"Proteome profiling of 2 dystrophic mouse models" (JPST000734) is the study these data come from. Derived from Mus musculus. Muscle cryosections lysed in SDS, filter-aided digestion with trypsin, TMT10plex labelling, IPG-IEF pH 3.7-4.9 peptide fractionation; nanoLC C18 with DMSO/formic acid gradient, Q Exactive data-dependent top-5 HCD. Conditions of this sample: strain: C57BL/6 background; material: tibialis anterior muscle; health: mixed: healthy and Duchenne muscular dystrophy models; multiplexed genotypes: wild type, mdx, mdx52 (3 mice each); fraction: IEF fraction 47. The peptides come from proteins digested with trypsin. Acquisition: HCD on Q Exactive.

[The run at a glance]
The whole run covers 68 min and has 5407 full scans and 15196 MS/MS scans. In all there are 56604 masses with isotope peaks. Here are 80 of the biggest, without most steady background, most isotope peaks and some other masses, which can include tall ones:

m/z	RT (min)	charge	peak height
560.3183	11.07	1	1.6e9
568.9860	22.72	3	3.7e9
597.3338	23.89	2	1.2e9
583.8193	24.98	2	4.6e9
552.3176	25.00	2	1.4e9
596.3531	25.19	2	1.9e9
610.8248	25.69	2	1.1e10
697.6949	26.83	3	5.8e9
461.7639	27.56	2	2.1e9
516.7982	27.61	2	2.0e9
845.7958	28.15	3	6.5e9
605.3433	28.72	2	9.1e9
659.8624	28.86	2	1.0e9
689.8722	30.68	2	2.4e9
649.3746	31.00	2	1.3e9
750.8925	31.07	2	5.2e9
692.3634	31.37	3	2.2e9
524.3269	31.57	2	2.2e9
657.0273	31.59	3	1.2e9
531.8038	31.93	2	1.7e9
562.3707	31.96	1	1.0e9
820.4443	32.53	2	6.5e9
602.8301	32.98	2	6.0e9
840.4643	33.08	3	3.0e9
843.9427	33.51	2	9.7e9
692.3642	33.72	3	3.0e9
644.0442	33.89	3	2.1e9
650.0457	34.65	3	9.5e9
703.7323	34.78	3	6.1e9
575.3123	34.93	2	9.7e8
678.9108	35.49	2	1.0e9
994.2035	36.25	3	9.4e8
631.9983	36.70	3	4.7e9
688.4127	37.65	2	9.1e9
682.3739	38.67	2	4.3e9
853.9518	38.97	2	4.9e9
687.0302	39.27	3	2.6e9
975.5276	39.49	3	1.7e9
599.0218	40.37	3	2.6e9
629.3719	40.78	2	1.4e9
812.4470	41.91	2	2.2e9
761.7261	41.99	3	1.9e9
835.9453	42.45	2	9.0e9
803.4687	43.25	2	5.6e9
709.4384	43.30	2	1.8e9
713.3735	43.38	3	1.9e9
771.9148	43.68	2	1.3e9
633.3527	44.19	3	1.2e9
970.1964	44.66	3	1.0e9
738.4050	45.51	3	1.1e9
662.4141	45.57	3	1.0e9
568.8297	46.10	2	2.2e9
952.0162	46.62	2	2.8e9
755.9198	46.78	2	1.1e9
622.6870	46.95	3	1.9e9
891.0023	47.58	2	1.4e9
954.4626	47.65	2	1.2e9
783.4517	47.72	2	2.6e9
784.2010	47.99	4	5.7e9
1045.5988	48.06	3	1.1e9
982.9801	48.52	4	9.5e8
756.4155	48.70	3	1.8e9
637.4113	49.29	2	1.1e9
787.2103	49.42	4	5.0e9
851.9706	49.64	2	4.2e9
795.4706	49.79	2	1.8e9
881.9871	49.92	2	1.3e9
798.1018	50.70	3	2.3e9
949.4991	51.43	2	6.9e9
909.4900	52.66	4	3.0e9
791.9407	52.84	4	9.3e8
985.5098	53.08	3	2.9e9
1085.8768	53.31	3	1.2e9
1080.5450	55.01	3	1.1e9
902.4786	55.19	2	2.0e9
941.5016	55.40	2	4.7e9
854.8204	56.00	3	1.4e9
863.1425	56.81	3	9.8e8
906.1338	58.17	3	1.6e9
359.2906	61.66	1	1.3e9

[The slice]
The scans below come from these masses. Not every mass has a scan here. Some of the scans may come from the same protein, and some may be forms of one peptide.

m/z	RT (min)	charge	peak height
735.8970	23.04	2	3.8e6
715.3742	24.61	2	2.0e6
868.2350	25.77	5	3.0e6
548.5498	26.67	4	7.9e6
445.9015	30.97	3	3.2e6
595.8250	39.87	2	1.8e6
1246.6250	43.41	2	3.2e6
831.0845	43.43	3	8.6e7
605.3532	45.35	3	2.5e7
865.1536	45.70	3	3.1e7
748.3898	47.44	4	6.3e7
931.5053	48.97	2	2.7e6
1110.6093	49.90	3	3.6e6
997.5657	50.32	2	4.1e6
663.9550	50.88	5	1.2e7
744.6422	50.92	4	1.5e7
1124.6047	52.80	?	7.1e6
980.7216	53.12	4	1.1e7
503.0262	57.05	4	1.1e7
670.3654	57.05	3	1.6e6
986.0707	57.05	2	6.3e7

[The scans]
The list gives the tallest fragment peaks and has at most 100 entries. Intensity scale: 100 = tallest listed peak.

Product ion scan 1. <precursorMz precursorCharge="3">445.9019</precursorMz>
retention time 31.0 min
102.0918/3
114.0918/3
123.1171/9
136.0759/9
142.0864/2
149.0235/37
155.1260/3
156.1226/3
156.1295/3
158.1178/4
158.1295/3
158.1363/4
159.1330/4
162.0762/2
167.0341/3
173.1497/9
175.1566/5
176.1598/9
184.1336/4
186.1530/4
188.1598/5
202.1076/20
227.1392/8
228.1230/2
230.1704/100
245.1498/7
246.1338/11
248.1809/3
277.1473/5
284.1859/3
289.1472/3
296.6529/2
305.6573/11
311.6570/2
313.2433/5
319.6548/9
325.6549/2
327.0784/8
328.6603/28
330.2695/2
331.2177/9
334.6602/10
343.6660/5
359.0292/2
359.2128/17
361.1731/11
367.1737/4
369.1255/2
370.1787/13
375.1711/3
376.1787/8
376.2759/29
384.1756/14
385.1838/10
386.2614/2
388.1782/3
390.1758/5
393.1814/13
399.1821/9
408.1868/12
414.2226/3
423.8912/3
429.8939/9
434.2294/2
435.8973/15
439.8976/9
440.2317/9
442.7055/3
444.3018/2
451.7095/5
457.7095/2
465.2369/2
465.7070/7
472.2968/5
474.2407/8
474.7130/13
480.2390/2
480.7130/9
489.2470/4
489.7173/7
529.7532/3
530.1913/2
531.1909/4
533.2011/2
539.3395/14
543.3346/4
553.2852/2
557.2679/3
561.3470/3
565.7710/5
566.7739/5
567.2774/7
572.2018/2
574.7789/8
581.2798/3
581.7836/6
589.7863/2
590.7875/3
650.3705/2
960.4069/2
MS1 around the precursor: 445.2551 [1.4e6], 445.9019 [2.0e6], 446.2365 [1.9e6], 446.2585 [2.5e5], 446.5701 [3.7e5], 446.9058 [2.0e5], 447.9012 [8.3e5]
Identified fragments: imm. Y 136.0759 | intact tag 230.1704 | a(1) 331.2177 | b(1) 359.2128 | y(1) 376.2759 | y(4)-H2O++ 388.1782 | parent-H2O+++ 439.8976 | parent-H2O+++ M+1 440.2317 | a(2) 444.3018 | b(2) 472.2968 | y(6)-H2O++ 480.2390 | y(6)++ 489.2470 | y(2) 539.3395 | b(3) 543.3346
Candidate: [+229.1629]-EIASEYK[+229.1629] + a calcium ion in place of two protons (+37.947 Da) (site open), 55%; else other, 45%
From: Nebulin (Neb, A0A571BF58), if the peptide is right

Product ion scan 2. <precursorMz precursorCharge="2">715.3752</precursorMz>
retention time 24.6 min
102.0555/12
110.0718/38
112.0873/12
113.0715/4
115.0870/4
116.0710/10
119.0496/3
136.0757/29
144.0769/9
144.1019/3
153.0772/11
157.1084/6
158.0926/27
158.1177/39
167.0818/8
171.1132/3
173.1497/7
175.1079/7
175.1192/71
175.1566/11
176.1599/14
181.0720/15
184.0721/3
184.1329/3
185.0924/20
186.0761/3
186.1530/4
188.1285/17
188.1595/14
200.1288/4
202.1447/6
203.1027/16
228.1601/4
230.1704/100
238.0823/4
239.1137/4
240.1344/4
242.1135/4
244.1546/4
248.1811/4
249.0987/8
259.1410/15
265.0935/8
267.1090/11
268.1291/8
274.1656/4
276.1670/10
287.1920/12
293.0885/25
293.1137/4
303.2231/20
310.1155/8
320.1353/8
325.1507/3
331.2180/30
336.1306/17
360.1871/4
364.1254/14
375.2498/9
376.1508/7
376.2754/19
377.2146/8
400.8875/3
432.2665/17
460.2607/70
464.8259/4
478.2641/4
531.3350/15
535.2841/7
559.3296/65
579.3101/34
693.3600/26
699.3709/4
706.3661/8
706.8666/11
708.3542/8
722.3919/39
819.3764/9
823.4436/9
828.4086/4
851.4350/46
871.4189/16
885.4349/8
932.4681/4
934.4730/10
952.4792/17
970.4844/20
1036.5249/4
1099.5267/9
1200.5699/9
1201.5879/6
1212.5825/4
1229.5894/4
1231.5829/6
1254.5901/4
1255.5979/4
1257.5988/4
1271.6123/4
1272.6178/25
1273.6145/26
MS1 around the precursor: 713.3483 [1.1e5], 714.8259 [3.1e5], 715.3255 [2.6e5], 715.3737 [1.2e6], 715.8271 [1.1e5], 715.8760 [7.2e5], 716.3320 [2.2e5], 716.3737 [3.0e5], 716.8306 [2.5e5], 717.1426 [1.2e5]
Identified fragments: imm. E 102.0555 | imm. R-NH3 112.0873 | imm. Y 136.0757 | y(1)-H2O 157.1084 | y(1)-NH3 158.0926 | TT-CO internal 175.1079 | y(1) 175.1192 | TT-H2O internal 185.0924 | TT internal 203.1027 | intact tag 230.1704 | y(2)-NH3 259.1410 | y(2) 276.1670 | YE internal 293.1137 | a(1) 303.2231 | b(1) 331.2180 | y(3)-NH3 360.1871 | y(3) 377.2146 | a(2) 432.2665 | b(2) 460.2607 | y(4) 478.2641 | a(3) 531.3350 | b(3) 559.3296 | y(5) 579.3101 | parent-H2O++ 706.3661 | parent-H2O++ M+1 706.8666 | y(6) 708.3542 | b(4) 722.3919 | a(5) 823.4436 | b(5) 851.4350 | y(7) 871.4189 | b(6)-H2O 934.4730 | b(6) 952.4792 | y(8) 970.4844 | y(9) 1099.5267
Candidate: [+229.1629]-TEVYETTTTR, 99%
From: Nebulin (Neb, A0A571BF58)

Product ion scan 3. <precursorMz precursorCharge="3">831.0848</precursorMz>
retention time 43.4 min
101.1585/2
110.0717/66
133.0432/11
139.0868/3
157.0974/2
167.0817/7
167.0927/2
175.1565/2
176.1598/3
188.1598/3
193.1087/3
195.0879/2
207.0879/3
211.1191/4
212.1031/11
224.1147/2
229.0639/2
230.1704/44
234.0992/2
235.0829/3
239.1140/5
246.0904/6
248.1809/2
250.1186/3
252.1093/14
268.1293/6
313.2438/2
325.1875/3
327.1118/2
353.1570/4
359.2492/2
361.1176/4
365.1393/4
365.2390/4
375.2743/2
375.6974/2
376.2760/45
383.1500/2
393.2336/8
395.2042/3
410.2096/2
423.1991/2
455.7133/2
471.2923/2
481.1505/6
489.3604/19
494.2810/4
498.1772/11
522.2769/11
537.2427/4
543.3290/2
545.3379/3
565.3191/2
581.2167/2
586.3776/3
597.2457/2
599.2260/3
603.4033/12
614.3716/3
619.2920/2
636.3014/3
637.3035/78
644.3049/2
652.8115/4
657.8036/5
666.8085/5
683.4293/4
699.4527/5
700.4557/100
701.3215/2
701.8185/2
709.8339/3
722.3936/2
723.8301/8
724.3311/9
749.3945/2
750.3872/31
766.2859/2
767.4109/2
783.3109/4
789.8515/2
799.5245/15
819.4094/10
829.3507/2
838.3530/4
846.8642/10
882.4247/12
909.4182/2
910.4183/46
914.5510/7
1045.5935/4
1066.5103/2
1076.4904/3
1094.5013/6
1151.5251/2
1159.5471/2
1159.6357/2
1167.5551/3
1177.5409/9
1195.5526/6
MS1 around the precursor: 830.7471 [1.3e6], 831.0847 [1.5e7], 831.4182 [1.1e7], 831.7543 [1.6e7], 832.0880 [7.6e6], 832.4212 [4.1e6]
Identified fragments: imm. H 110.0717 | imm. C(cam) 133.0432 | TH-CO internal 211.1191 | PN internal 212.1031 | HN-CO internal 224.1147 | intact tag 230.1704 | TH internal 239.1140 | NM internal 246.0904 | HN internal 252.1093 | PNI internal 325.1875 | THN internal 353.1570 | y(1)-NH3 359.2492 | NMD internal 361.1176 | a(1) 365.2390 | y(1) 376.2760 | HNM internal 383.1500 | b(1) 393.2336 | PSTH internal 423.1991 | y(2) 489.3604 | a(2) 494.2810 | HNMD internal 498.1772 | b(2) 522.2769 | PSTHN internal 537.2427 | y(3)-NH3 586.3776 | y(3) 603.4033 | b(3)-H2O 619.2920 | b(3) 637.3035 | b(9)-H2O++ 657.8036 | b(9)++ 666.8085 | y(4)-NH3 683.4293 | y(4) 700.4557 | a(4) 722.3936 | b(10)++ 723.8301 | b(10)++ M+1 724.3311 | b(4) 750.3872 | y(5) 799.5245 | b(12)-NH3++ 838.3530 | b(12)++ 846.8642 | a(5) 882.4247 | b(5) 910.4183 | y(6) 914.5510 | y(7) 1045.5935 | a(7) 1066.5103 | b(7)-H2O 1076.4904 | b(7) 1094.5013 | y(8) 1159.6357 | a(8) 1167.5551 | b(8)-H2O 1177.5409 | b(8) 1195.5526
Candidate: [+229.1629]-YEDIC[+57.0215]PSTHNMDVPNIK[+229.1629], 99%
From: Eukaryotic translation initiation factor 5A-1 (Eif5a, P63242) (or a close relative)

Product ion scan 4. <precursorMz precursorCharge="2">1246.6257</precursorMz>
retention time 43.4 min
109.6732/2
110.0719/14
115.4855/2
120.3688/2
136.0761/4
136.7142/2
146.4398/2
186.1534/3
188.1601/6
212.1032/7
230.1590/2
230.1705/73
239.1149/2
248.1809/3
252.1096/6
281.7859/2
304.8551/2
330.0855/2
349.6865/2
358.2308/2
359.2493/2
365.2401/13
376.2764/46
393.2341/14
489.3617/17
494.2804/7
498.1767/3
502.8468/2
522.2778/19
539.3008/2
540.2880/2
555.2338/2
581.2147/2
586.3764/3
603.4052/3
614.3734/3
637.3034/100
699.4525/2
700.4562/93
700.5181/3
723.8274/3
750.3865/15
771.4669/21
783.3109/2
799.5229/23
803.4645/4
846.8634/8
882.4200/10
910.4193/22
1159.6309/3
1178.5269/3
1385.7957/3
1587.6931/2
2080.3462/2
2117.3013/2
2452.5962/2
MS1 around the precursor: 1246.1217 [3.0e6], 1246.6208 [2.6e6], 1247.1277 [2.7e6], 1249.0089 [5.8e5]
Identified fragments: imm. H 110.0719 | imm. Y 136.0761 | PN internal 212.1032 | intact tag 230.1705 | TH internal 239.1149 | HN internal 252.1096 | y(1)-NH3 359.2493 | a(1) 365.2401 | y(1) 376.2764 | b(1) 393.2341 | y(2) 489.3617 | a(2) 494.2804 | HNMD internal 498.1767 | b(2) 522.2778 | y(3)-NH3 586.3764 | y(3) 603.4052 | b(3) 637.3034 | y(4) 700.4562 | b(10)++ 723.8274 | b(4) 750.3865 | y(5) 799.5229 | b(12)++ 846.8634 | a(5) 882.4200 | b(5) 910.4193 | y(8) 1159.6309
Candidate: [+229.1629]-YEDIC[+57.0215]PSTHNMDVPNIK[+229.1629] with an M+1 precursor, 99%
From: Eukaryotic translation initiation factor 5A-1 (Eif5a, P63242) (or a close relative)

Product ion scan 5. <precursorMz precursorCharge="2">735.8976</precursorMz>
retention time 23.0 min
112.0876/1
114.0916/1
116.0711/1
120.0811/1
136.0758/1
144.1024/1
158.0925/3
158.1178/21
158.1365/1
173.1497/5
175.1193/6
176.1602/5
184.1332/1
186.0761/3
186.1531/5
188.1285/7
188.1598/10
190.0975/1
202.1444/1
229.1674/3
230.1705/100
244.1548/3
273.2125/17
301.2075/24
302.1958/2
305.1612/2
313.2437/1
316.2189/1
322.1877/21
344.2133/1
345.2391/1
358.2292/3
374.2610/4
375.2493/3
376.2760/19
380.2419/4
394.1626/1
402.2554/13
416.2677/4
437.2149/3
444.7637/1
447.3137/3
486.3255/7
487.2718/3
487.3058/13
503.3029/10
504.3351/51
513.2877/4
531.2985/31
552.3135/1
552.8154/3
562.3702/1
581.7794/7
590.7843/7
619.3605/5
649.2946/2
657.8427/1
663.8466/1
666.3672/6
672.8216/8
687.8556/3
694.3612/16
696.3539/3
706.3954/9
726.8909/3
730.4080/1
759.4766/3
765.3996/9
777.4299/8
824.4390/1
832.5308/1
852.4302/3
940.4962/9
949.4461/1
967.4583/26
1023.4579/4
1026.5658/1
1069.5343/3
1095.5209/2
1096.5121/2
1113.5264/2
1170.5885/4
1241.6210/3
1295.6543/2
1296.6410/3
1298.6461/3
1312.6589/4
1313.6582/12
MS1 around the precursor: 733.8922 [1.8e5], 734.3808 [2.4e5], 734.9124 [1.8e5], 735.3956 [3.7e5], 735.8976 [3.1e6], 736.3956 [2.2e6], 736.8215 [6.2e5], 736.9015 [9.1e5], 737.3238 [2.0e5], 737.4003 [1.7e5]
Identified fragments: imm. Y 136.0758 | intact tag 230.1705 | a(1) 273.2125 | b(1) 301.2075 | a(2) 374.2610 | y(1) 376.2760 | TEY internal 394.1626 | b(2) 402.2554 | y(2)-H2O 486.3255 | y(2)-NH3 487.3058 | a(3) 503.3029 | y(2) 504.3351 | b(3)-H2O 513.2877 | b(3) 531.2985 | y(3) 619.3605 | a(4) 666.3672 | b(4) 694.3612 | y(4) 706.3954 | parent-H2O++ 726.8909 | b(5) 765.3996 | y(5) 777.4299 | a(6) 824.4390 | b(6) 852.4302 | y(6) 940.4962 | b(7)-H2O 949.4461 | b(7) 967.4583 | y(7) 1069.5343 | b(8) 1095.5209 | y(8) 1170.5885
Candidate: [+229.1629]-ATEYASDQK[+229.1629], 99%
From: Nebulin (Neb, A0A571BF58)

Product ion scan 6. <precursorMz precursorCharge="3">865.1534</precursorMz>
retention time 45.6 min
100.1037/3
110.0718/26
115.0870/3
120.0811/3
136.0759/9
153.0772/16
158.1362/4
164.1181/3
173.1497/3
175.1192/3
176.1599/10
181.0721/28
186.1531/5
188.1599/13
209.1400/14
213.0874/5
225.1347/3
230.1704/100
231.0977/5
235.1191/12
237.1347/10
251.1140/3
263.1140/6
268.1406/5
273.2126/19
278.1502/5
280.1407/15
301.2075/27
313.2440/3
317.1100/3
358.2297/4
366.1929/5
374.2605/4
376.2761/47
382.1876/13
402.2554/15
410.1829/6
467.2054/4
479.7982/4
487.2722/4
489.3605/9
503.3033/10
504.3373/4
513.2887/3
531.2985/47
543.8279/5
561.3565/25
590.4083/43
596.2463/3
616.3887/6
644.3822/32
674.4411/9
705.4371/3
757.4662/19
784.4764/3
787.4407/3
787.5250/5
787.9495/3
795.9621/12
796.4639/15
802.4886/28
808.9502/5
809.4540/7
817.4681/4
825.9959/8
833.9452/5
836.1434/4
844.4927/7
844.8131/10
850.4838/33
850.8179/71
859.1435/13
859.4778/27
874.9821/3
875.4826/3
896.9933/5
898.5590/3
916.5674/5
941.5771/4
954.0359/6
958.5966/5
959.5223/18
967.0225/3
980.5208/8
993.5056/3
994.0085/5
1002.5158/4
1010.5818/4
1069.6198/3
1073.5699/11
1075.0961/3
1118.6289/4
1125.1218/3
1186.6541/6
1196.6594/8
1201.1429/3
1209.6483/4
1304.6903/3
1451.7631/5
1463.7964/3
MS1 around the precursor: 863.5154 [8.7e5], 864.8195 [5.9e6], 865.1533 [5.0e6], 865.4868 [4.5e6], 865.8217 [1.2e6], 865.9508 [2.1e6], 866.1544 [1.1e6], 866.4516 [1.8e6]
Identified fragments: imm. Y 136.0759 | intact tag 230.1704 | a(1) 273.2126 | b(1) 301.2075 | SDN internal 317.1100 | a(2) 374.2605 | y(1) 376.2761 | b(2) 402.2554 | y(6)++ 479.7982 | y(2) 489.3605 | a(3) 503.3033 | b(3)-H2O 513.2887 | b(3) 531.2985 | y(3) 590.4083 | a(4) 616.3887 | b(4) 644.3822 | y(4) 705.4371 | b(5) 757.4662 | y(5)-H2O 784.4764 | y(5) 802.4886 | y(11)-NH3++ 808.9502 | y(11)-NH3++ M+1 809.4540 | y(11)++ 817.4681 | b(6) 844.4927 | parent-NH3+++ 859.1435 | parent-NH3+++ M+1 859.4778 | y(12)++ 874.9821 | y(12)++ M+1 875.4826 | y(6) 958.5966 | b(7) 959.5223 | b(15)-NH3++ 993.5056 | b(15)-NH3++ M+1 994.0085 | y(7)-H2O 1069.6198 | b(8) 1073.5699 | b(9) 1186.6541
Candidate: [+229.1629]-ATEILSDNIYRQ[+0.9840]RPDTLK[+229.1629] with an M+1 precursor, 90%
From: Nebulin (Neb, A0A571BF58)

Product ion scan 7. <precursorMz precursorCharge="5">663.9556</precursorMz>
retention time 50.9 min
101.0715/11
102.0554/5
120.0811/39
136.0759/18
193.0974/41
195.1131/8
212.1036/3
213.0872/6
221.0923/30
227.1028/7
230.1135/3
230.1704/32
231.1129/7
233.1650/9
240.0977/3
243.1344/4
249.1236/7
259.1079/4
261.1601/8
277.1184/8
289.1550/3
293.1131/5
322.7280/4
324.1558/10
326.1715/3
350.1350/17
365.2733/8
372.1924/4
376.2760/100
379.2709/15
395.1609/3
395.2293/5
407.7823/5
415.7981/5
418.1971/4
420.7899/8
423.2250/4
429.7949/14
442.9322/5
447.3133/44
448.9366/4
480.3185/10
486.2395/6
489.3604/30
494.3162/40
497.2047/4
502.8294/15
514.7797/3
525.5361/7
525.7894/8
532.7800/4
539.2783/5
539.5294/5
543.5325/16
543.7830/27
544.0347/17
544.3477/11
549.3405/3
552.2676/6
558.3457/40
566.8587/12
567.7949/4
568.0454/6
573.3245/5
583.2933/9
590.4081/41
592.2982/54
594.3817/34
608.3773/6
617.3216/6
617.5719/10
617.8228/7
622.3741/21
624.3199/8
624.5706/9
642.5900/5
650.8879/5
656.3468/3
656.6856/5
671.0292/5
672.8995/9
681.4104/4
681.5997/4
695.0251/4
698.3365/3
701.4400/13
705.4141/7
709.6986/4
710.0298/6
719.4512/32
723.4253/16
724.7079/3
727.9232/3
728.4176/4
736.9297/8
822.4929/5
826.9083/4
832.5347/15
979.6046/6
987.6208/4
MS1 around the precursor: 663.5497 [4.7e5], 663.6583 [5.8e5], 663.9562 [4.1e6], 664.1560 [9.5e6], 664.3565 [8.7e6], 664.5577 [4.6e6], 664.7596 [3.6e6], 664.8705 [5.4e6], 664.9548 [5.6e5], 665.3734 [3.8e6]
Identified fragments: imm. Q 101.0715 | imm. E 102.0554 | imm. F 120.0811 | PP internal 195.1131 | QT-H2O internal 212.1036 | PD internal 213.0872 | QT internal 230.1135 | intact tag 230.1704 | FT-H2O internal 231.1129 | FT internal 249.1236 | EF-H2O internal 259.1079 | EF internal 277.1184 | b(2)++ 322.7280 | LPD internal 326.1715 | y(1) 376.2760 | b(3)++ 379.2709 | b(4)-H2O++ 420.7899 | LPDP internal 423.2250 | b(4)++ 429.7949 | y(2) 447.3133 | y(6)-H2O++ 486.2395 | b(5)++ 494.3162 | b(6)-H2O++ 549.3405 | b(6)++ 558.3457 | y(8)-H2O++ 583.2933 | y(8)++ 592.2982 | y(3) 594.3817 | b(7)++ 622.3741 | b(8)++ 672.8995 | y(10)++ 698.3365 | y(4)-H2O 705.4141 | y(4) 723.4253 | b(9)-H2O++ 727.9232 | b(9)-NH3++ 728.4176 | b(9)++ 736.9297 | y(5) 822.4929 | b(5) 987.6208
Candidate: [+229.1629]-K[+229.1629]GLTEQQTQFTSLPDPPEVEFAK[+229.1629] with a potassium ion in place of a proton (+37.956 Da) (unlocalised), 90%
From: Nebulin (Neb, A0A571BF58)

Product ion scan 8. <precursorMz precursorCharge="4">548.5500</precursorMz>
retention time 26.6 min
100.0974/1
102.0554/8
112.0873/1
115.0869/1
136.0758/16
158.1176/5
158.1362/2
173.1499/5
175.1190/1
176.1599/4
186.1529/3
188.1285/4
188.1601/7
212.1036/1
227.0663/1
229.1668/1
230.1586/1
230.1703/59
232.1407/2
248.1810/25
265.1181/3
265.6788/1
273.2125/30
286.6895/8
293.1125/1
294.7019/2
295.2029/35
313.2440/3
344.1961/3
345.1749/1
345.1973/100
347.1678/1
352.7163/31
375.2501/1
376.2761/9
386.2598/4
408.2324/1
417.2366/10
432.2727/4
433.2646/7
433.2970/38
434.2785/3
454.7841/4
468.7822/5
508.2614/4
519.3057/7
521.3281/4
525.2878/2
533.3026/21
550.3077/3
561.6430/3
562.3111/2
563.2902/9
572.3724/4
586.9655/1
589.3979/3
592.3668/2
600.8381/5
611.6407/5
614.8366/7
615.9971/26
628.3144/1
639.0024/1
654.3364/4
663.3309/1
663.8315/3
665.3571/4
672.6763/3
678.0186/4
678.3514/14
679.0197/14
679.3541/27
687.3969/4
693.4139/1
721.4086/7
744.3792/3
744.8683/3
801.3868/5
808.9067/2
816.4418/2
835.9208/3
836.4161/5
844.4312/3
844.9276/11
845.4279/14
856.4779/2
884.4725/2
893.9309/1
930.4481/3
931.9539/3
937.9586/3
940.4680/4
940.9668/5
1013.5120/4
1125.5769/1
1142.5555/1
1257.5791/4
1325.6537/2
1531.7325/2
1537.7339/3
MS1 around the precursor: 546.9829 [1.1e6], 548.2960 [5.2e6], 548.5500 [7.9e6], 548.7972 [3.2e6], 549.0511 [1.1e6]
Identified fragments: imm. E 102.0554 | imm. R-NH3 112.0873 | imm. Y 136.0758 | intact tag 230.1703 | EY-CO internal 265.1181 | y(3)-NH3++ 286.6895 | EY internal 293.1125 | y(3)++ 295.2029 | b(1) 345.1973 | y(4)++ 352.7163 | y(1) 376.2761 | y(5)-H2O++ 408.2324 | y(5)++ 417.2366 | b(3)++ 433.2646 | y(2) 433.2970 | b(4)++ 468.7822 | b(2) 508.2614 | YK[+229.1629] internal 521.3281 | b(5)++ 533.3026 | y(10)+++ 561.6430 | y(7)++ 563.2902 | y(3)-NH3 572.3724 | y(3) 589.3979 | YK[+229.1629]A internal 592.3668 | b(6)++ 614.8366 | y(11)+++ 615.9971 | y(9)++ 663.3309 | y(9)++ M+1 663.8315 | b(7)++ 679.3541 | y(4)-NH3 687.3969 | YK[+229.1629]AE internal 721.4086 | b(9)++ 801.3868 | y(5)-NH3 816.4418 | y(7) 1125.5769 | y(9) 1325.6537
Candidate: [+229.1629]-N[+0.9840]YK[+229.1629]AEYEEDRGK[+229.1629] with an M+1 precursor, 90%
From: Nebulin (Neb, A0A571BF58)

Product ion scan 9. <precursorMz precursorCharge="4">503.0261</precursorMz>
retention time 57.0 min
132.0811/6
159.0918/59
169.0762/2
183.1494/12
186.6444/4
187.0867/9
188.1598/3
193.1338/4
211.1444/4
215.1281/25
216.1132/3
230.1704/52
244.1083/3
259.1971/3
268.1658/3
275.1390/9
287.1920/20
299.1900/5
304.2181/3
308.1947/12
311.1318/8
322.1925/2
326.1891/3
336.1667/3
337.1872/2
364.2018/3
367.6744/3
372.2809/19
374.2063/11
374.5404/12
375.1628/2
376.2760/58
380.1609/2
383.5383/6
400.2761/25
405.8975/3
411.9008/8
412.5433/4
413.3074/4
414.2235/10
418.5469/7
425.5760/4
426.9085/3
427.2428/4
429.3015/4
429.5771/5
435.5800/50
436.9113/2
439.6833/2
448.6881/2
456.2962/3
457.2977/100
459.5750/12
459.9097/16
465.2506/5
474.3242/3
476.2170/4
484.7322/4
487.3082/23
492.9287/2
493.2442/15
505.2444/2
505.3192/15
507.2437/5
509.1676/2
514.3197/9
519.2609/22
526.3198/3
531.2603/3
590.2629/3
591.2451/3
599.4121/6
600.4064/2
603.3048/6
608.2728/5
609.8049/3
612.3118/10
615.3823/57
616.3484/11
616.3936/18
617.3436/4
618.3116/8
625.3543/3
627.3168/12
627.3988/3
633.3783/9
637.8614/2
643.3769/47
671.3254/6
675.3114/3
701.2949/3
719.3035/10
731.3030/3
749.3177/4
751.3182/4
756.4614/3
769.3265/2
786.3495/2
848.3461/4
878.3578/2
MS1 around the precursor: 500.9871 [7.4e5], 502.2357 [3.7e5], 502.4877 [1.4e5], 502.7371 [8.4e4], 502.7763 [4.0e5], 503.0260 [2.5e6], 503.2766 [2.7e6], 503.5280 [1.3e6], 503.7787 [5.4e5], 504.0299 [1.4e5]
Identified fragments: imm. W 159.0918 | IP-CO internal 183.1494 | IP internal 211.1444 | GW-CO internal 216.1132 | intact tag 230.1704 | GW internal 244.1083 | a(1) 259.1971 | PIG internal 268.1658 | b(1) 287.1920 | a(2) 372.2809 | y(1) 376.2760 | b(2) 400.2761 | a(3) 429.3015 | b(3) 457.2977 | y(6)-H2O++ 484.7322 | y(2)-H2O 487.3082 | y(2) 505.3192 | a(4) 615.3823 | y(3)-NH3 616.3484 | y(9)-H2O++ 618.3116 | y(9)++ 627.3168 | y(3) 633.3783 | b(4) 643.3769 | b(5) 756.4614 | y(4)-NH3 769.3265 | y(4) 786.3495
Candidate: [+229.1629]-GIGWIPIGSLDQEK[+229.1629] and a calcium ion in place of two protons (+37.947 Da), position not fixed by the fragments, 90%
From: Nebulin (Neb, A0A571BF58)

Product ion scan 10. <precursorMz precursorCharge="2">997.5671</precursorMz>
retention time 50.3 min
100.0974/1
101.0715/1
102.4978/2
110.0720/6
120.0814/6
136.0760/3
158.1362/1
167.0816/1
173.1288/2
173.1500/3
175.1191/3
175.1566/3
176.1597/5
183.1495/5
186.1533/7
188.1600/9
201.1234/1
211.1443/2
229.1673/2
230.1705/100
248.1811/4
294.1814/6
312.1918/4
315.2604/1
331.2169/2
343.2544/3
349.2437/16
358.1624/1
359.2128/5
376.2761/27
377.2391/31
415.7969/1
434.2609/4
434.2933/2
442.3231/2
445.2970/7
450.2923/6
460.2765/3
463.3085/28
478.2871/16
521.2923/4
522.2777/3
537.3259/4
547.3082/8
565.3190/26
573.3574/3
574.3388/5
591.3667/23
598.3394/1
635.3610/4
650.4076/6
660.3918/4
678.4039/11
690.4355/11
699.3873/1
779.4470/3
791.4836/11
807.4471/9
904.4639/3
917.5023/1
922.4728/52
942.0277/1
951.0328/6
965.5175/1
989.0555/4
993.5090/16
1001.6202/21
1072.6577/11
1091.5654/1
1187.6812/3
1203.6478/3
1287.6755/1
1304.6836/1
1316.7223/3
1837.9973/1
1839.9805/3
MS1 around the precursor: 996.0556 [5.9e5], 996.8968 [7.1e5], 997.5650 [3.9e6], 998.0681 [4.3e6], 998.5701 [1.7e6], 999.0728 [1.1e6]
Identified fragments: imm. Q 101.0715 | imm. F 120.0814 | SI-CO internal 173.1288 | PI-CO internal 183.1495 | SI internal 201.1234 | PI internal 211.1443 | intact tag 230.1705 | PIT-H2O internal 294.1814 | PIT internal 312.1918 | a(1) 349.2437 | IED internal 358.1624 | y(1) 376.2761 | b(1) 377.2391 | y(2)-H2O 445.2970 | a(2) 450.2923 | b(2)-H2O 460.2765 | y(2) 463.3085 | b(2) 478.2871 | a(3) 537.3259 | b(3)-H2O 547.3082 | b(3) 565.3190 | y(3)-H2O 573.3574 | y(3)-NH3 574.3388 | y(3) 591.3667 | a(4) 650.4076 | b(4)-H2O 660.3918 | b(4) 678.4039 | y(4) 690.4355 | a(5) 779.4470 | y(5) 791.4836 | b(5) 807.4471 | b(6)-H2O 904.4639 | b(6) 922.4728 | a(7) 965.5175 | parent-NH3++ 989.0555 | b(7) 993.5090 | y(7) 1001.6202 | y(8) 1072.6577 | y(9) 1187.6812 | b(9) 1203.6478 | b(10) 1304.6836 | y(10) 1316.7223
Candidate: [+229.1629]-FTSIEDAPITVQSK[+229.1629], 99%
From: Nebulin (Neb, A0A571BF58)

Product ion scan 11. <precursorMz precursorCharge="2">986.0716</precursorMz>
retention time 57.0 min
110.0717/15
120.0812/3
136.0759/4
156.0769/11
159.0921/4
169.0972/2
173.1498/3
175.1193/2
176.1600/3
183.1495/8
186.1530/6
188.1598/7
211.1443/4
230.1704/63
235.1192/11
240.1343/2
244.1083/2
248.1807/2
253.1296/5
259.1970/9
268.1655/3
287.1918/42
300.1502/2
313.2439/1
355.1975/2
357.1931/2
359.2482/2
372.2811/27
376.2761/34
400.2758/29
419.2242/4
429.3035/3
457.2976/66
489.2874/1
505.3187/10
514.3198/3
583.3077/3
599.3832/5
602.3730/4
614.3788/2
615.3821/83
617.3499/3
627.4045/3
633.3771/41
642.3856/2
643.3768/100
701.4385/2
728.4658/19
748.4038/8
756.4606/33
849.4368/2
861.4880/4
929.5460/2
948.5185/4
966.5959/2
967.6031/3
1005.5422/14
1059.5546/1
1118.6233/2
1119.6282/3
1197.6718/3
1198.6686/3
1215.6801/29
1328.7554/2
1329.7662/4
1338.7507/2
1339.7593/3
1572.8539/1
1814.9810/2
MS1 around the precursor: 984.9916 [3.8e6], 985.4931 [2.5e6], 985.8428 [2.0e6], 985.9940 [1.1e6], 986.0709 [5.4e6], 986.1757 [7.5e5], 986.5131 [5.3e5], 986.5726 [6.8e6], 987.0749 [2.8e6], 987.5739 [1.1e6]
Relative to scan 9, this peptide measures about 37.95 Da lighter. The peaks in common include scan 9's b(1), b(2), b(3), b(4), b(5), y(1), y(2) and y(3). Shifted by that mass: scan 9's y(4) to 748.4038.
Identified fragments: imm. W 159.0921 | IP-CO internal 183.1495 | IP internal 211.1443 | intact tag 230.1704 | GW internal 244.1083 | a(1) 259.1970 | PIG internal 268.1655 | b(1) 287.1918 | PIGS internal 355.1975 | IGW internal 357.1931 | y(1)-NH3 359.2482 | a(2) 372.2811 | y(1) 376.2761 | b(2) 400.2758 | a(3) 429.3035 | b(3) 457.2976 | y(2) 505.3187 | PIGSLD internal 583.3077 | a(4) 615.3821 | y(3) 633.3771 | b(4) 643.3768 | a(5) 728.4658 | y(4) 748.4038 | b(5) 756.4606 | y(5) 861.4880 | y(6) 948.5185 | b(7) 966.5959 | y(7) 1005.5422 | y(8) 1118.6233 | y(8) M+1 1119.6282 | y(9)-H2O 1197.6718 | y(9)-H2O M+1 1198.6686 | y(9) 1215.6801 | y(10) 1328.7554 | b(11) 1338.7507 | b(11) M+1 1339.7593
Candidate: [+229.1629]-GIGWIPIGSLDQEK[+229.1629], 99%
From: Nebulin (Neb, A0A571BF58)

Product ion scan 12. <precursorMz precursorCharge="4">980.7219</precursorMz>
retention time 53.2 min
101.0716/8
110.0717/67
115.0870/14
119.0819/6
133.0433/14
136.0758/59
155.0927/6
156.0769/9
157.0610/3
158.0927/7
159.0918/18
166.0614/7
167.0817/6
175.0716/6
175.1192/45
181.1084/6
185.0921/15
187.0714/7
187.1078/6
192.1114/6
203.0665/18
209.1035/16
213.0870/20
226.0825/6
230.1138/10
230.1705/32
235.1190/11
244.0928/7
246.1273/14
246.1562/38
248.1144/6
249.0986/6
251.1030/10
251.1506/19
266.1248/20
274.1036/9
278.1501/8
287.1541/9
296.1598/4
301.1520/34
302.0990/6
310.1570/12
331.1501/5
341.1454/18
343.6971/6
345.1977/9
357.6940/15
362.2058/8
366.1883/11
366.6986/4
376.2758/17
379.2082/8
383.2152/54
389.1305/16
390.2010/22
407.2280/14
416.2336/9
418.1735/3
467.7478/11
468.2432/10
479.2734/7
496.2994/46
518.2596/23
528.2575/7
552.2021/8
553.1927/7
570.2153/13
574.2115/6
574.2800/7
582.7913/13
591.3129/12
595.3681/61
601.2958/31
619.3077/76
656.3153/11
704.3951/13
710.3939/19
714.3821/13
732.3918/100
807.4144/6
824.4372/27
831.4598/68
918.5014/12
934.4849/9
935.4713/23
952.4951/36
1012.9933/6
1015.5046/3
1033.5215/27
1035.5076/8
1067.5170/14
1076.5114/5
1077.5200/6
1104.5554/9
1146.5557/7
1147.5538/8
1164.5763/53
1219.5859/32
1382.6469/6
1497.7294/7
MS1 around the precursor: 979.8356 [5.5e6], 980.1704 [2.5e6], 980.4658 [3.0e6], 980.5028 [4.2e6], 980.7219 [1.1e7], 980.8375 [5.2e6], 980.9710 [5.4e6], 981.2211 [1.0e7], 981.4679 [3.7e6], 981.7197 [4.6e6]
Identified fragments: imm. Q 101.0716 | imm. H 110.0717 | imm. C(cam) 133.0433 | imm. Y 136.0758 | y(1)-NH3 158.0927 | imm. W 159.0918 | SD-CO internal 175.0716 | y(1) 175.1192 | HA-CO internal 181.1084 | PD-CO internal 185.0921 | DA internal 187.0714 | VS internal 187.1078 | y(3)++ 192.1114 | SD internal 203.0665 | HA internal 209.1035 | PD internal 213.0870 | QT internal 230.1138 | intact tag 230.1705 | DQ internal 244.0928 | y(2) 246.1562 | LH internal 251.1506 | HQ internal 266.1248 | SDA internal 274.1036 | DAD internal 302.0990 | PDQ internal 341.1454 | a(1) 362.2058 | y(3)-NH3 366.1883 | LHQ internal 379.2082 | y(3) 383.2152 | SDAD internal 389.1305 | b(1) 390.2010 | y(8)-H2O++ 467.7478 | y(8)-NH3++ 468.2432 | y(4)-NH3 479.2734 | y(4) 496.2994 | b(2) 518.2596 | NYLH internal 528.2575 | PDQND internal 570.2153 | y(10)-NH3++ 574.2800 | y(10)++ 582.7913 | a(3) 591.3129 | y(5) 595.3681 | b(3)-H2O 601.2958 | b(3) 619.3077 | a(4) 704.3951 | y(6) 710.3939 | b(4)-H2O 714.3821 | b(4) 732.3918 | y(7)-NH3 807.4144 | y(7) 824.4372 | b(5) 831.4598 | y(8)-H2O 934.4849 | y(8)-NH3 935.4713 | y(8) 952.4951 | b(7)-H2O 1015.5046 | b(7) 1033.5215 | y(9) 1067.5170 | b(8) 1104.5554 | y(10)-H2O 1146.5557 | y(10)-NH3 1147.5538 | y(10) 1164.5763 | b(9) 1219.5859 | b(10) 1382.6469
Candidate: [+229.1629]-C[+57.0215]QTLVSDADYRNYLHQWTC[+57.0215]LPDQNDVIHAR with an M+2 precursor, 55%; else [+229.1629]-C[+57.0215]QTLVSDADYRN[+0.9840]YLHQWTC[+57.0215]LPDQNDVIHAR with an M+1 precursor, 35%; else [+229.1629]-C[+57.0215]QTLVSDADYRNYLHQ[+0.9840]WTC[+57.0215]LPDQNDVIHAR with an M+1 precursor, 10%
The extra dalton could be deamidation or an isotope peak.
From: Nebulin (Neb, A0A571BF58)

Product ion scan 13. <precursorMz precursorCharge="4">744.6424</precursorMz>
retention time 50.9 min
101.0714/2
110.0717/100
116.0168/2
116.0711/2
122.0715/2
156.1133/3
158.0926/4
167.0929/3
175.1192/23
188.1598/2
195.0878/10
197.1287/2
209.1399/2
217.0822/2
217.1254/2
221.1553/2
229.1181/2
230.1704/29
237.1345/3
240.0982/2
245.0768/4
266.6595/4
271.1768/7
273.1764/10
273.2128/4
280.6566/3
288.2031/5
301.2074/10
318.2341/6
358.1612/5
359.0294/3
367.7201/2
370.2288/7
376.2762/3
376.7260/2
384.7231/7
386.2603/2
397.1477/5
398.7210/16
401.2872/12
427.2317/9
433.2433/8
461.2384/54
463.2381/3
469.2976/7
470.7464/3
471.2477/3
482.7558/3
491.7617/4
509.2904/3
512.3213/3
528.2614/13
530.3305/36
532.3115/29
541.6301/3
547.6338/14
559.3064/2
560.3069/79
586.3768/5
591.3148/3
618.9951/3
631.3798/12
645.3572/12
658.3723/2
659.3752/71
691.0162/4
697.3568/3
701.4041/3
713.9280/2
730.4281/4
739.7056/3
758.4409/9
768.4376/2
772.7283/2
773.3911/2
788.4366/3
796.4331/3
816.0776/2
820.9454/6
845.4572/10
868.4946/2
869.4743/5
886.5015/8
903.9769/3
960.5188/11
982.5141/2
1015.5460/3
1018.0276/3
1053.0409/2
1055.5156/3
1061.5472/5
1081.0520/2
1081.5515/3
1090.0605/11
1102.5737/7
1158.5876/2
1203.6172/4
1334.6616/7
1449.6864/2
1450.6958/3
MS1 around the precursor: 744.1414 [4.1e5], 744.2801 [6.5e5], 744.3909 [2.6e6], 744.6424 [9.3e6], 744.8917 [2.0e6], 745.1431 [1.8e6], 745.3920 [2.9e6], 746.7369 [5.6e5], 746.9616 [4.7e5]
Identified fragments: imm. Q 101.0714 | imm. H 110.0717 | y(1)-NH3 158.0926 | HG-CO internal 167.0929 | y(1) 175.1192 | HG internal 195.0878 | VH-CO internal 209.1399 | SE internal 217.0822 | DL internal 229.1181 | intact tag 230.1704 | VH internal 237.1345 | DE internal 245.0768 | y(2)-NH3 271.1768 | a(1) 273.2128 | y(2) 288.2031 | b(1) 301.2074 | LDE internal 358.1612 | HGSD internal 397.1477 | b(5)++ 398.7210 | y(3) 401.2872 | b(6)++ 427.2317 | a(2) 433.2433 | b(2) 461.2384 | b(7)++ 470.7464 | LDEI internal 471.2477 | b(10)+++ 509.2904 | y(4)-H2O 512.3213 | b(8)++ 528.2614 | y(4) 530.3305 | a(3) 532.3115 | b(11)+++ 547.6338 | b(3) 560.3069 | DLK[+229.1629] internal 586.3768 | b(12)+++ 591.3148 | a(4) 631.3798 | y(5) 645.3572 | b(4) 659.3752 | DLK[+229.1629]D internal 701.4041 | b(16)+++ 739.7056 | y(6) 758.4409 | a(5) 768.4376 | y(18)+++ 772.7283 | b(5) 796.4331 | b(11)++ 820.9454 | y(7)-H2O 868.4946 | y(7)-NH3 869.4743 | y(7) 886.5015 | y(13)++ 903.9769 | y(14)++ 960.5188 | y(8) 1015.5460 | y(15)++ 1018.0276 | y(16)-NH3++ 1053.0409 | b(8) 1055.5156 | y(16)++ 1061.5472 | y(17)-H2O++ 1081.0520 | y(17)-NH3++ 1081.5515 | y(17)++ 1090.0605 | y(9) 1102.5737 | y(18)++ 1158.5876 | y(10) 1203.6172 | y(11) 1334.6616 | y(12) 1449.6864 | y(12) M+1 1450.6958
Candidate: [+229.1629]-AC[+57.0215]VVHGSDLK[+229.1629]DMTSEQLDEILR with an M+1 precursor, 99%
From: Sodium/potassium-transporting ATPase subunit alpha-2 (Atp1a2, Q6PIE5)

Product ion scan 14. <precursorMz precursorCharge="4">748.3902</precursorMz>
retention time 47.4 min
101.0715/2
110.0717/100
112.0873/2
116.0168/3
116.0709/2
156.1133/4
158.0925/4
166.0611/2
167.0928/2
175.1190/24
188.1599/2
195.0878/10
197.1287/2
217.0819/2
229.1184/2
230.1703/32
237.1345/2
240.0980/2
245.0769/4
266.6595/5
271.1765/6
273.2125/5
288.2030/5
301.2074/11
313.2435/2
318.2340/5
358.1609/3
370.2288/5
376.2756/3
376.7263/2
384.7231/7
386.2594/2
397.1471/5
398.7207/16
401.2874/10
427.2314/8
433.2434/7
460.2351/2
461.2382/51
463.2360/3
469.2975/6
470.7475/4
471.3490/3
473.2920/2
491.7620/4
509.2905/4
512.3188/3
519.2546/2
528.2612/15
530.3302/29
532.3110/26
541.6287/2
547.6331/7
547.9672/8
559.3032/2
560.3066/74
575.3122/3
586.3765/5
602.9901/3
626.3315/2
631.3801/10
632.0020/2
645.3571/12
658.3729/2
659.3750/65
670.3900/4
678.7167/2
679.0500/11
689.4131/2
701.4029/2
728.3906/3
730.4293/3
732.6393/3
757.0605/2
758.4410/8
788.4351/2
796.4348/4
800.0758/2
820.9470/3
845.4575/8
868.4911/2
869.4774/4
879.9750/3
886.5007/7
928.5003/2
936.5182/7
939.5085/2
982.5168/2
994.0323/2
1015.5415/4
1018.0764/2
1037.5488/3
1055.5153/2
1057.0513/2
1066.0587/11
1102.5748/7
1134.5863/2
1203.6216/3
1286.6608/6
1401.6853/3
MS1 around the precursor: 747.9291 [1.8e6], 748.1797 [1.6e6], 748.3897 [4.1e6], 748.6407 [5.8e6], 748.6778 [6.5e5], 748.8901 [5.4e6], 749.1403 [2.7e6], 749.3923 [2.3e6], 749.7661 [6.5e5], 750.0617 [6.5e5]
Identified fragments: imm. Q 101.0715 | imm. H 110.0717 | imm. R-NH3 112.0873 | y(1)-NH3 158.0925 | HG-CO internal 167.0928 | y(1) 175.1190 | HG internal 195.0878 | SE internal 217.0819 | DL internal 229.1184 | intact tag 230.1703 | VH internal 237.1345 | DE internal 245.0769 | y(2)-NH3 271.1765 | a(1) 273.2125 | y(2) 288.2030 | b(1) 301.2074 | LDE internal 358.1609 | HGSD internal 397.1471 | b(5)++ 398.7207 | y(3) 401.2874 | b(6)++ 427.2314 | a(2) 433.2434 | b(2) 461.2382 | b(7)++ 470.7475 | LK[+229.1629] internal 471.3490 | K[+229.1629]D internal 473.2920 | b(10)+++ 509.2905 | y(4)-H2O 512.3188 | b(8)-H2O++ 519.2546 | b(8)++ 528.2612 | y(4) 530.3302 | a(3) 532.3110 | b(11)+++ 547.6331 | b(11)+++ M+1 547.9672 | b(3) 560.3066 | DLK[+229.1629] internal 586.3765 | a(4) 631.3801 | y(5) 645.3571 | b(4) 659.3750 | DLK[+229.1629]D internal 701.4029 | y(6) 758.4410 | b(5) 796.4348 | b(11)++ 820.9470 | y(7)-H2O 868.4911 | y(7)-NH3 869.4774 | y(7) 886.5007 | y(8) 1015.5415 | b(8) 1055.5153 | y(9) 1102.5748 | y(10) 1203.6216 | y(11)-CH4SO 1286.6608 | y(12)-CH4SO 1401.6853
Candidate: [+229.1629]-AC[+57.0215]VVHGSDLK[+229.1629]DM[+15.9949]TSEQLDEILR, 99%
From: Sodium/potassium-transporting ATPase subunit alpha-2 (Atp1a2, Q6PIE5)

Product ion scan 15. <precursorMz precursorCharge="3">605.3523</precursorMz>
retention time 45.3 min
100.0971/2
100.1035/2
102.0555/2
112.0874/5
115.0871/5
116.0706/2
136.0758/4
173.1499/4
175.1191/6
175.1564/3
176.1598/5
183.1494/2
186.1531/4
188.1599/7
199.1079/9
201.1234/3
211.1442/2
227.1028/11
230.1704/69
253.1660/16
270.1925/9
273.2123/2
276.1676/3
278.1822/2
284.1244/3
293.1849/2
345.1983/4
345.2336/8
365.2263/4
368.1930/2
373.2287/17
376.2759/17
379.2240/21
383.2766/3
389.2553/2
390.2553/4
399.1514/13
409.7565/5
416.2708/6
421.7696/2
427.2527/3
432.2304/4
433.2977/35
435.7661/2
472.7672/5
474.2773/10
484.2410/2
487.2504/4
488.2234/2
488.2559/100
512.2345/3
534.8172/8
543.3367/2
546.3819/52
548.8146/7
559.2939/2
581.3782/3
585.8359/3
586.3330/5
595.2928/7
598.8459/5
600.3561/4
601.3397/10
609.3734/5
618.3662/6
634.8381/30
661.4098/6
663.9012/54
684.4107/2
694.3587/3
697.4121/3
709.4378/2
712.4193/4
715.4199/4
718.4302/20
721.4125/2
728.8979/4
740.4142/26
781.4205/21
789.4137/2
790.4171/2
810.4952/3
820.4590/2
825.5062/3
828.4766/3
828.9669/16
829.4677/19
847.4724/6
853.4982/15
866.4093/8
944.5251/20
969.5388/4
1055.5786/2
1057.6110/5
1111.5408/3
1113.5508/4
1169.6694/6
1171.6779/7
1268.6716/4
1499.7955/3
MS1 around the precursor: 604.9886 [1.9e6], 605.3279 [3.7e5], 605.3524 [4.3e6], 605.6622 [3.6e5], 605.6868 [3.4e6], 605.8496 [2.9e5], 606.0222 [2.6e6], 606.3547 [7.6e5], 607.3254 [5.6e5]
Identified fragments: imm. E 102.0555 | imm. R-NH3 112.0874 | LP-CO internal 183.1494 | PE-CO internal 199.1079 | LP internal 211.1442 | PE internal 227.1028 | intact tag 230.1704 | LR internal 270.1925 | PEG internal 284.1244 | a(1) 345.2336 | b(1) 373.2287 | y(1) 376.2759 | b(4)++ 379.2240 | LRL internal 383.2766 | PEGD internal 399.1514 | y(2)-NH3 416.2708 | b(5)-NH3++ 427.2527 | y(2) 433.2977 | b(5)++ 435.7661 | y(7)++ 472.7672 | b(2) 488.2559 | PEGDL internal 512.2345 | y(3) 546.3819 | b(7)++ 548.8146 | y(9)-NH3++ 598.8459 | b(3) 601.3397 | b(9)++ 634.8381 | y(4) 661.4098 | y(10)++ 663.9012 | y(5) 718.4302 | y(11)++ 721.4125 | b(4)-NH3 740.4142 | y(6)-H2O 829.4677 | y(6) 847.4724 | b(5)-NH3 853.4982 | y(7) 944.5251 | y(8) 1057.6110 | b(9) 1268.6716
Candidate: [+229.1629]-E[+14.0157]DLRLPEGDLGK[+229.1629], 90%
From: Eukaryotic translation initiation factor 5A-1 (Eif5a, P63242)

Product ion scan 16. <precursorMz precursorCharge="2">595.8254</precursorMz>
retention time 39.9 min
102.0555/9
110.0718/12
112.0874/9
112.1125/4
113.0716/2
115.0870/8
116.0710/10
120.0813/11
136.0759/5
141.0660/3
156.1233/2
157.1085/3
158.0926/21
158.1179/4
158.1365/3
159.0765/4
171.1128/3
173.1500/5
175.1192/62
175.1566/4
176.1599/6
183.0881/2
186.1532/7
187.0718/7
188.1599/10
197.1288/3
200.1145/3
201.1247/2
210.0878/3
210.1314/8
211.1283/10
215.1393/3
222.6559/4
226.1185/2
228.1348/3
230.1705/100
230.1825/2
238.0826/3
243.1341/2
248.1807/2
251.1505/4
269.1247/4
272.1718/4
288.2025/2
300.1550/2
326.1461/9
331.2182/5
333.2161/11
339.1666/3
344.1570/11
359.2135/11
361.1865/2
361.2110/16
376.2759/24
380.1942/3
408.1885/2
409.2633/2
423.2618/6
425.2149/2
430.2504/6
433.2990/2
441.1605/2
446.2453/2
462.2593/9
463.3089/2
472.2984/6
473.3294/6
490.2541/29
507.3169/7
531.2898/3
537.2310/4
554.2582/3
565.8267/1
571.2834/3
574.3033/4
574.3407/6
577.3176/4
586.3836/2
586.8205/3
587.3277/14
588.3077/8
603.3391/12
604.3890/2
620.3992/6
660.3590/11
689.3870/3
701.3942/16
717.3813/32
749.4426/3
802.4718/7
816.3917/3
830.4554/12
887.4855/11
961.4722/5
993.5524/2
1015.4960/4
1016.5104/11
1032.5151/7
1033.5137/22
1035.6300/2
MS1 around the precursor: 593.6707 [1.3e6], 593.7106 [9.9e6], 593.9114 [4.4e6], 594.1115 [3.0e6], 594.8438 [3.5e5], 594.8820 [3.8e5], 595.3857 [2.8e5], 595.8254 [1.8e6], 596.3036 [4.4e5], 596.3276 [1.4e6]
Identified fragments: imm. E 102.0555 | imm. R-NH3 112.0874 | y(1)-H2O 157.1085 | y(1)-NH3 158.0926 | y(1) 175.1192 | LGG internal 228.1348 | intact tag 230.1705 | ELG internal 300.1550 | a(1) 333.2161 | y(3)-NH3 344.1570 | y(3) 361.1865 | b(1) 361.2110 | a(2) 462.2593 | b(2) 490.2541 | y(5) 531.2898 | y(6)-NH3 571.2834 | parent-H2O++ 586.8205 | y(6) 588.3077 | b(3) 603.3391 | b(4) 660.3590 | a(5) 689.3870 | y(7) 701.3942 | b(5) 717.3813 | b(7) 887.4855
Candidate: [+229.1629]-MELGGLGER, 99%
From: Sodium/potassium-transporting ATPase subunit alpha-2 (Atp1a2, Q6PIE5) (or a close relative)

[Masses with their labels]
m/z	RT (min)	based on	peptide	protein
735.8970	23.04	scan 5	[+229.1629]-ATEYASDQK[+229.1629]	Neb
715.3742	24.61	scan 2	[+229.1629]-TEVYETTTTR	Neb
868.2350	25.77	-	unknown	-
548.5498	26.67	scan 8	[+229.1629]-N[+0.9840]YK[+229.1629]AEYEEDRGK[+229.1629] with an M+1 precursor	Neb
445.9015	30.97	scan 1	[+229.1629]-EIASEYK[+229.1629] and a calcium ion in place of two protons (+37.947 Da), position not fixed by the fragments (uncertain)	Neb, if the peptide is right
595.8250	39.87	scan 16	[+229.1629]-MELGGLGER	Atp1a2 (or a close relative)
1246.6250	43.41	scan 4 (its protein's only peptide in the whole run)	[+229.1629]-YEDIC[+57.0215]PSTHNMDVPNIK[+229.1629] with an M+1 precursor	Eif5a (or a close relative) (rests on one peptide)
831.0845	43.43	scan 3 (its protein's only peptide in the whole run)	[+229.1629]-YEDIC[+57.0215]PSTHNMDVPNIK[+229.1629]	Eif5a (or a close relative) (rests on one peptide)
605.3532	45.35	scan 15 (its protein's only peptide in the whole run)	[+229.1629]-E[+14.0157]DLRLPEGDLGK[+229.1629]	Eif5a (rests on one peptide)
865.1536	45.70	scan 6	[+229.1629]-ATEILSDNIYRQ[+0.9840]RPDTLK[+229.1629] with an M+1 precursor	Neb
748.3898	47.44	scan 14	[+229.1629]-AC[+57.0215]VVHGSDLK[+229.1629]DM[+15.9949]TSEQLDEILR	Atp1a2
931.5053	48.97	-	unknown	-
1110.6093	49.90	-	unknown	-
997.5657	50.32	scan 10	[+229.1629]-FTSIEDAPITVQSK[+229.1629]	Neb
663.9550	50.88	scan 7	[+229.1629]-K[+229.1629]GLTEQQTQFTSLPDPPEVEFAK[+229.1629] with a potassium ion in place of a proton (+37.956 Da) (unlocalised)	Neb
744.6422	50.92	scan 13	[+229.1629]-AC[+57.0215]VVHGSDLK[+229.1629]DMTSEQLDEILR with an M+1 precursor	Atp1a2
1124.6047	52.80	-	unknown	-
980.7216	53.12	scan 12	[+229.1629]-C[+57.0215]QTLVSDADYRNYLHQWTC[+57.0215]LPDQNDVIHAR with an M+2 precursor (uncertain)	Neb
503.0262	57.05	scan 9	[+229.1629]-GIGWIPIGSLDQEK[+229.1629] with a calcium ion in place of two protons (+37.947 Da); the site is not settled	Neb
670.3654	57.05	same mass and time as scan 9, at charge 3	[+229.1629]-GIGWIPIGSLDQEK[+229.1629] with a calcium ion in place of two protons (+37.947 Da); the site is not settled	Neb
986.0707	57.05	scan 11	[+229.1629]-GIGWIPIGSLDQEK[+229.1629]	Neb

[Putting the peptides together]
- Scans 2, 5, 6, 7, 8, 9, 10, 11 and 12: 8 peptides of Nebulin (Neb, A0A571BF58). These scans cover residues 29-38, 239-261, 452-463, 988-1001, 1197-1210, 2190-2198, 2610-2639 and 3648-3665 of its 7523 residues. Scan 1 may belong here too.
- Scans 3, 4 and 15: 2 peptides of Eukaryotic translation initiation factor 5A-1 (Eif5a, P63242). These scans cover residues 69-85 and 110-121 of its 154 residues. 1 of the peptides could also come from a close relative.
- Scans 13, 14 and 16: 2 peptides of Sodium/potassium-transporting ATPase subunit alpha-2 (Atp1a2, Q6PIE5). These scans cover residues 540-548 and 659-680 of its 1020 residues. 1 of the peptides could also come from a close relative.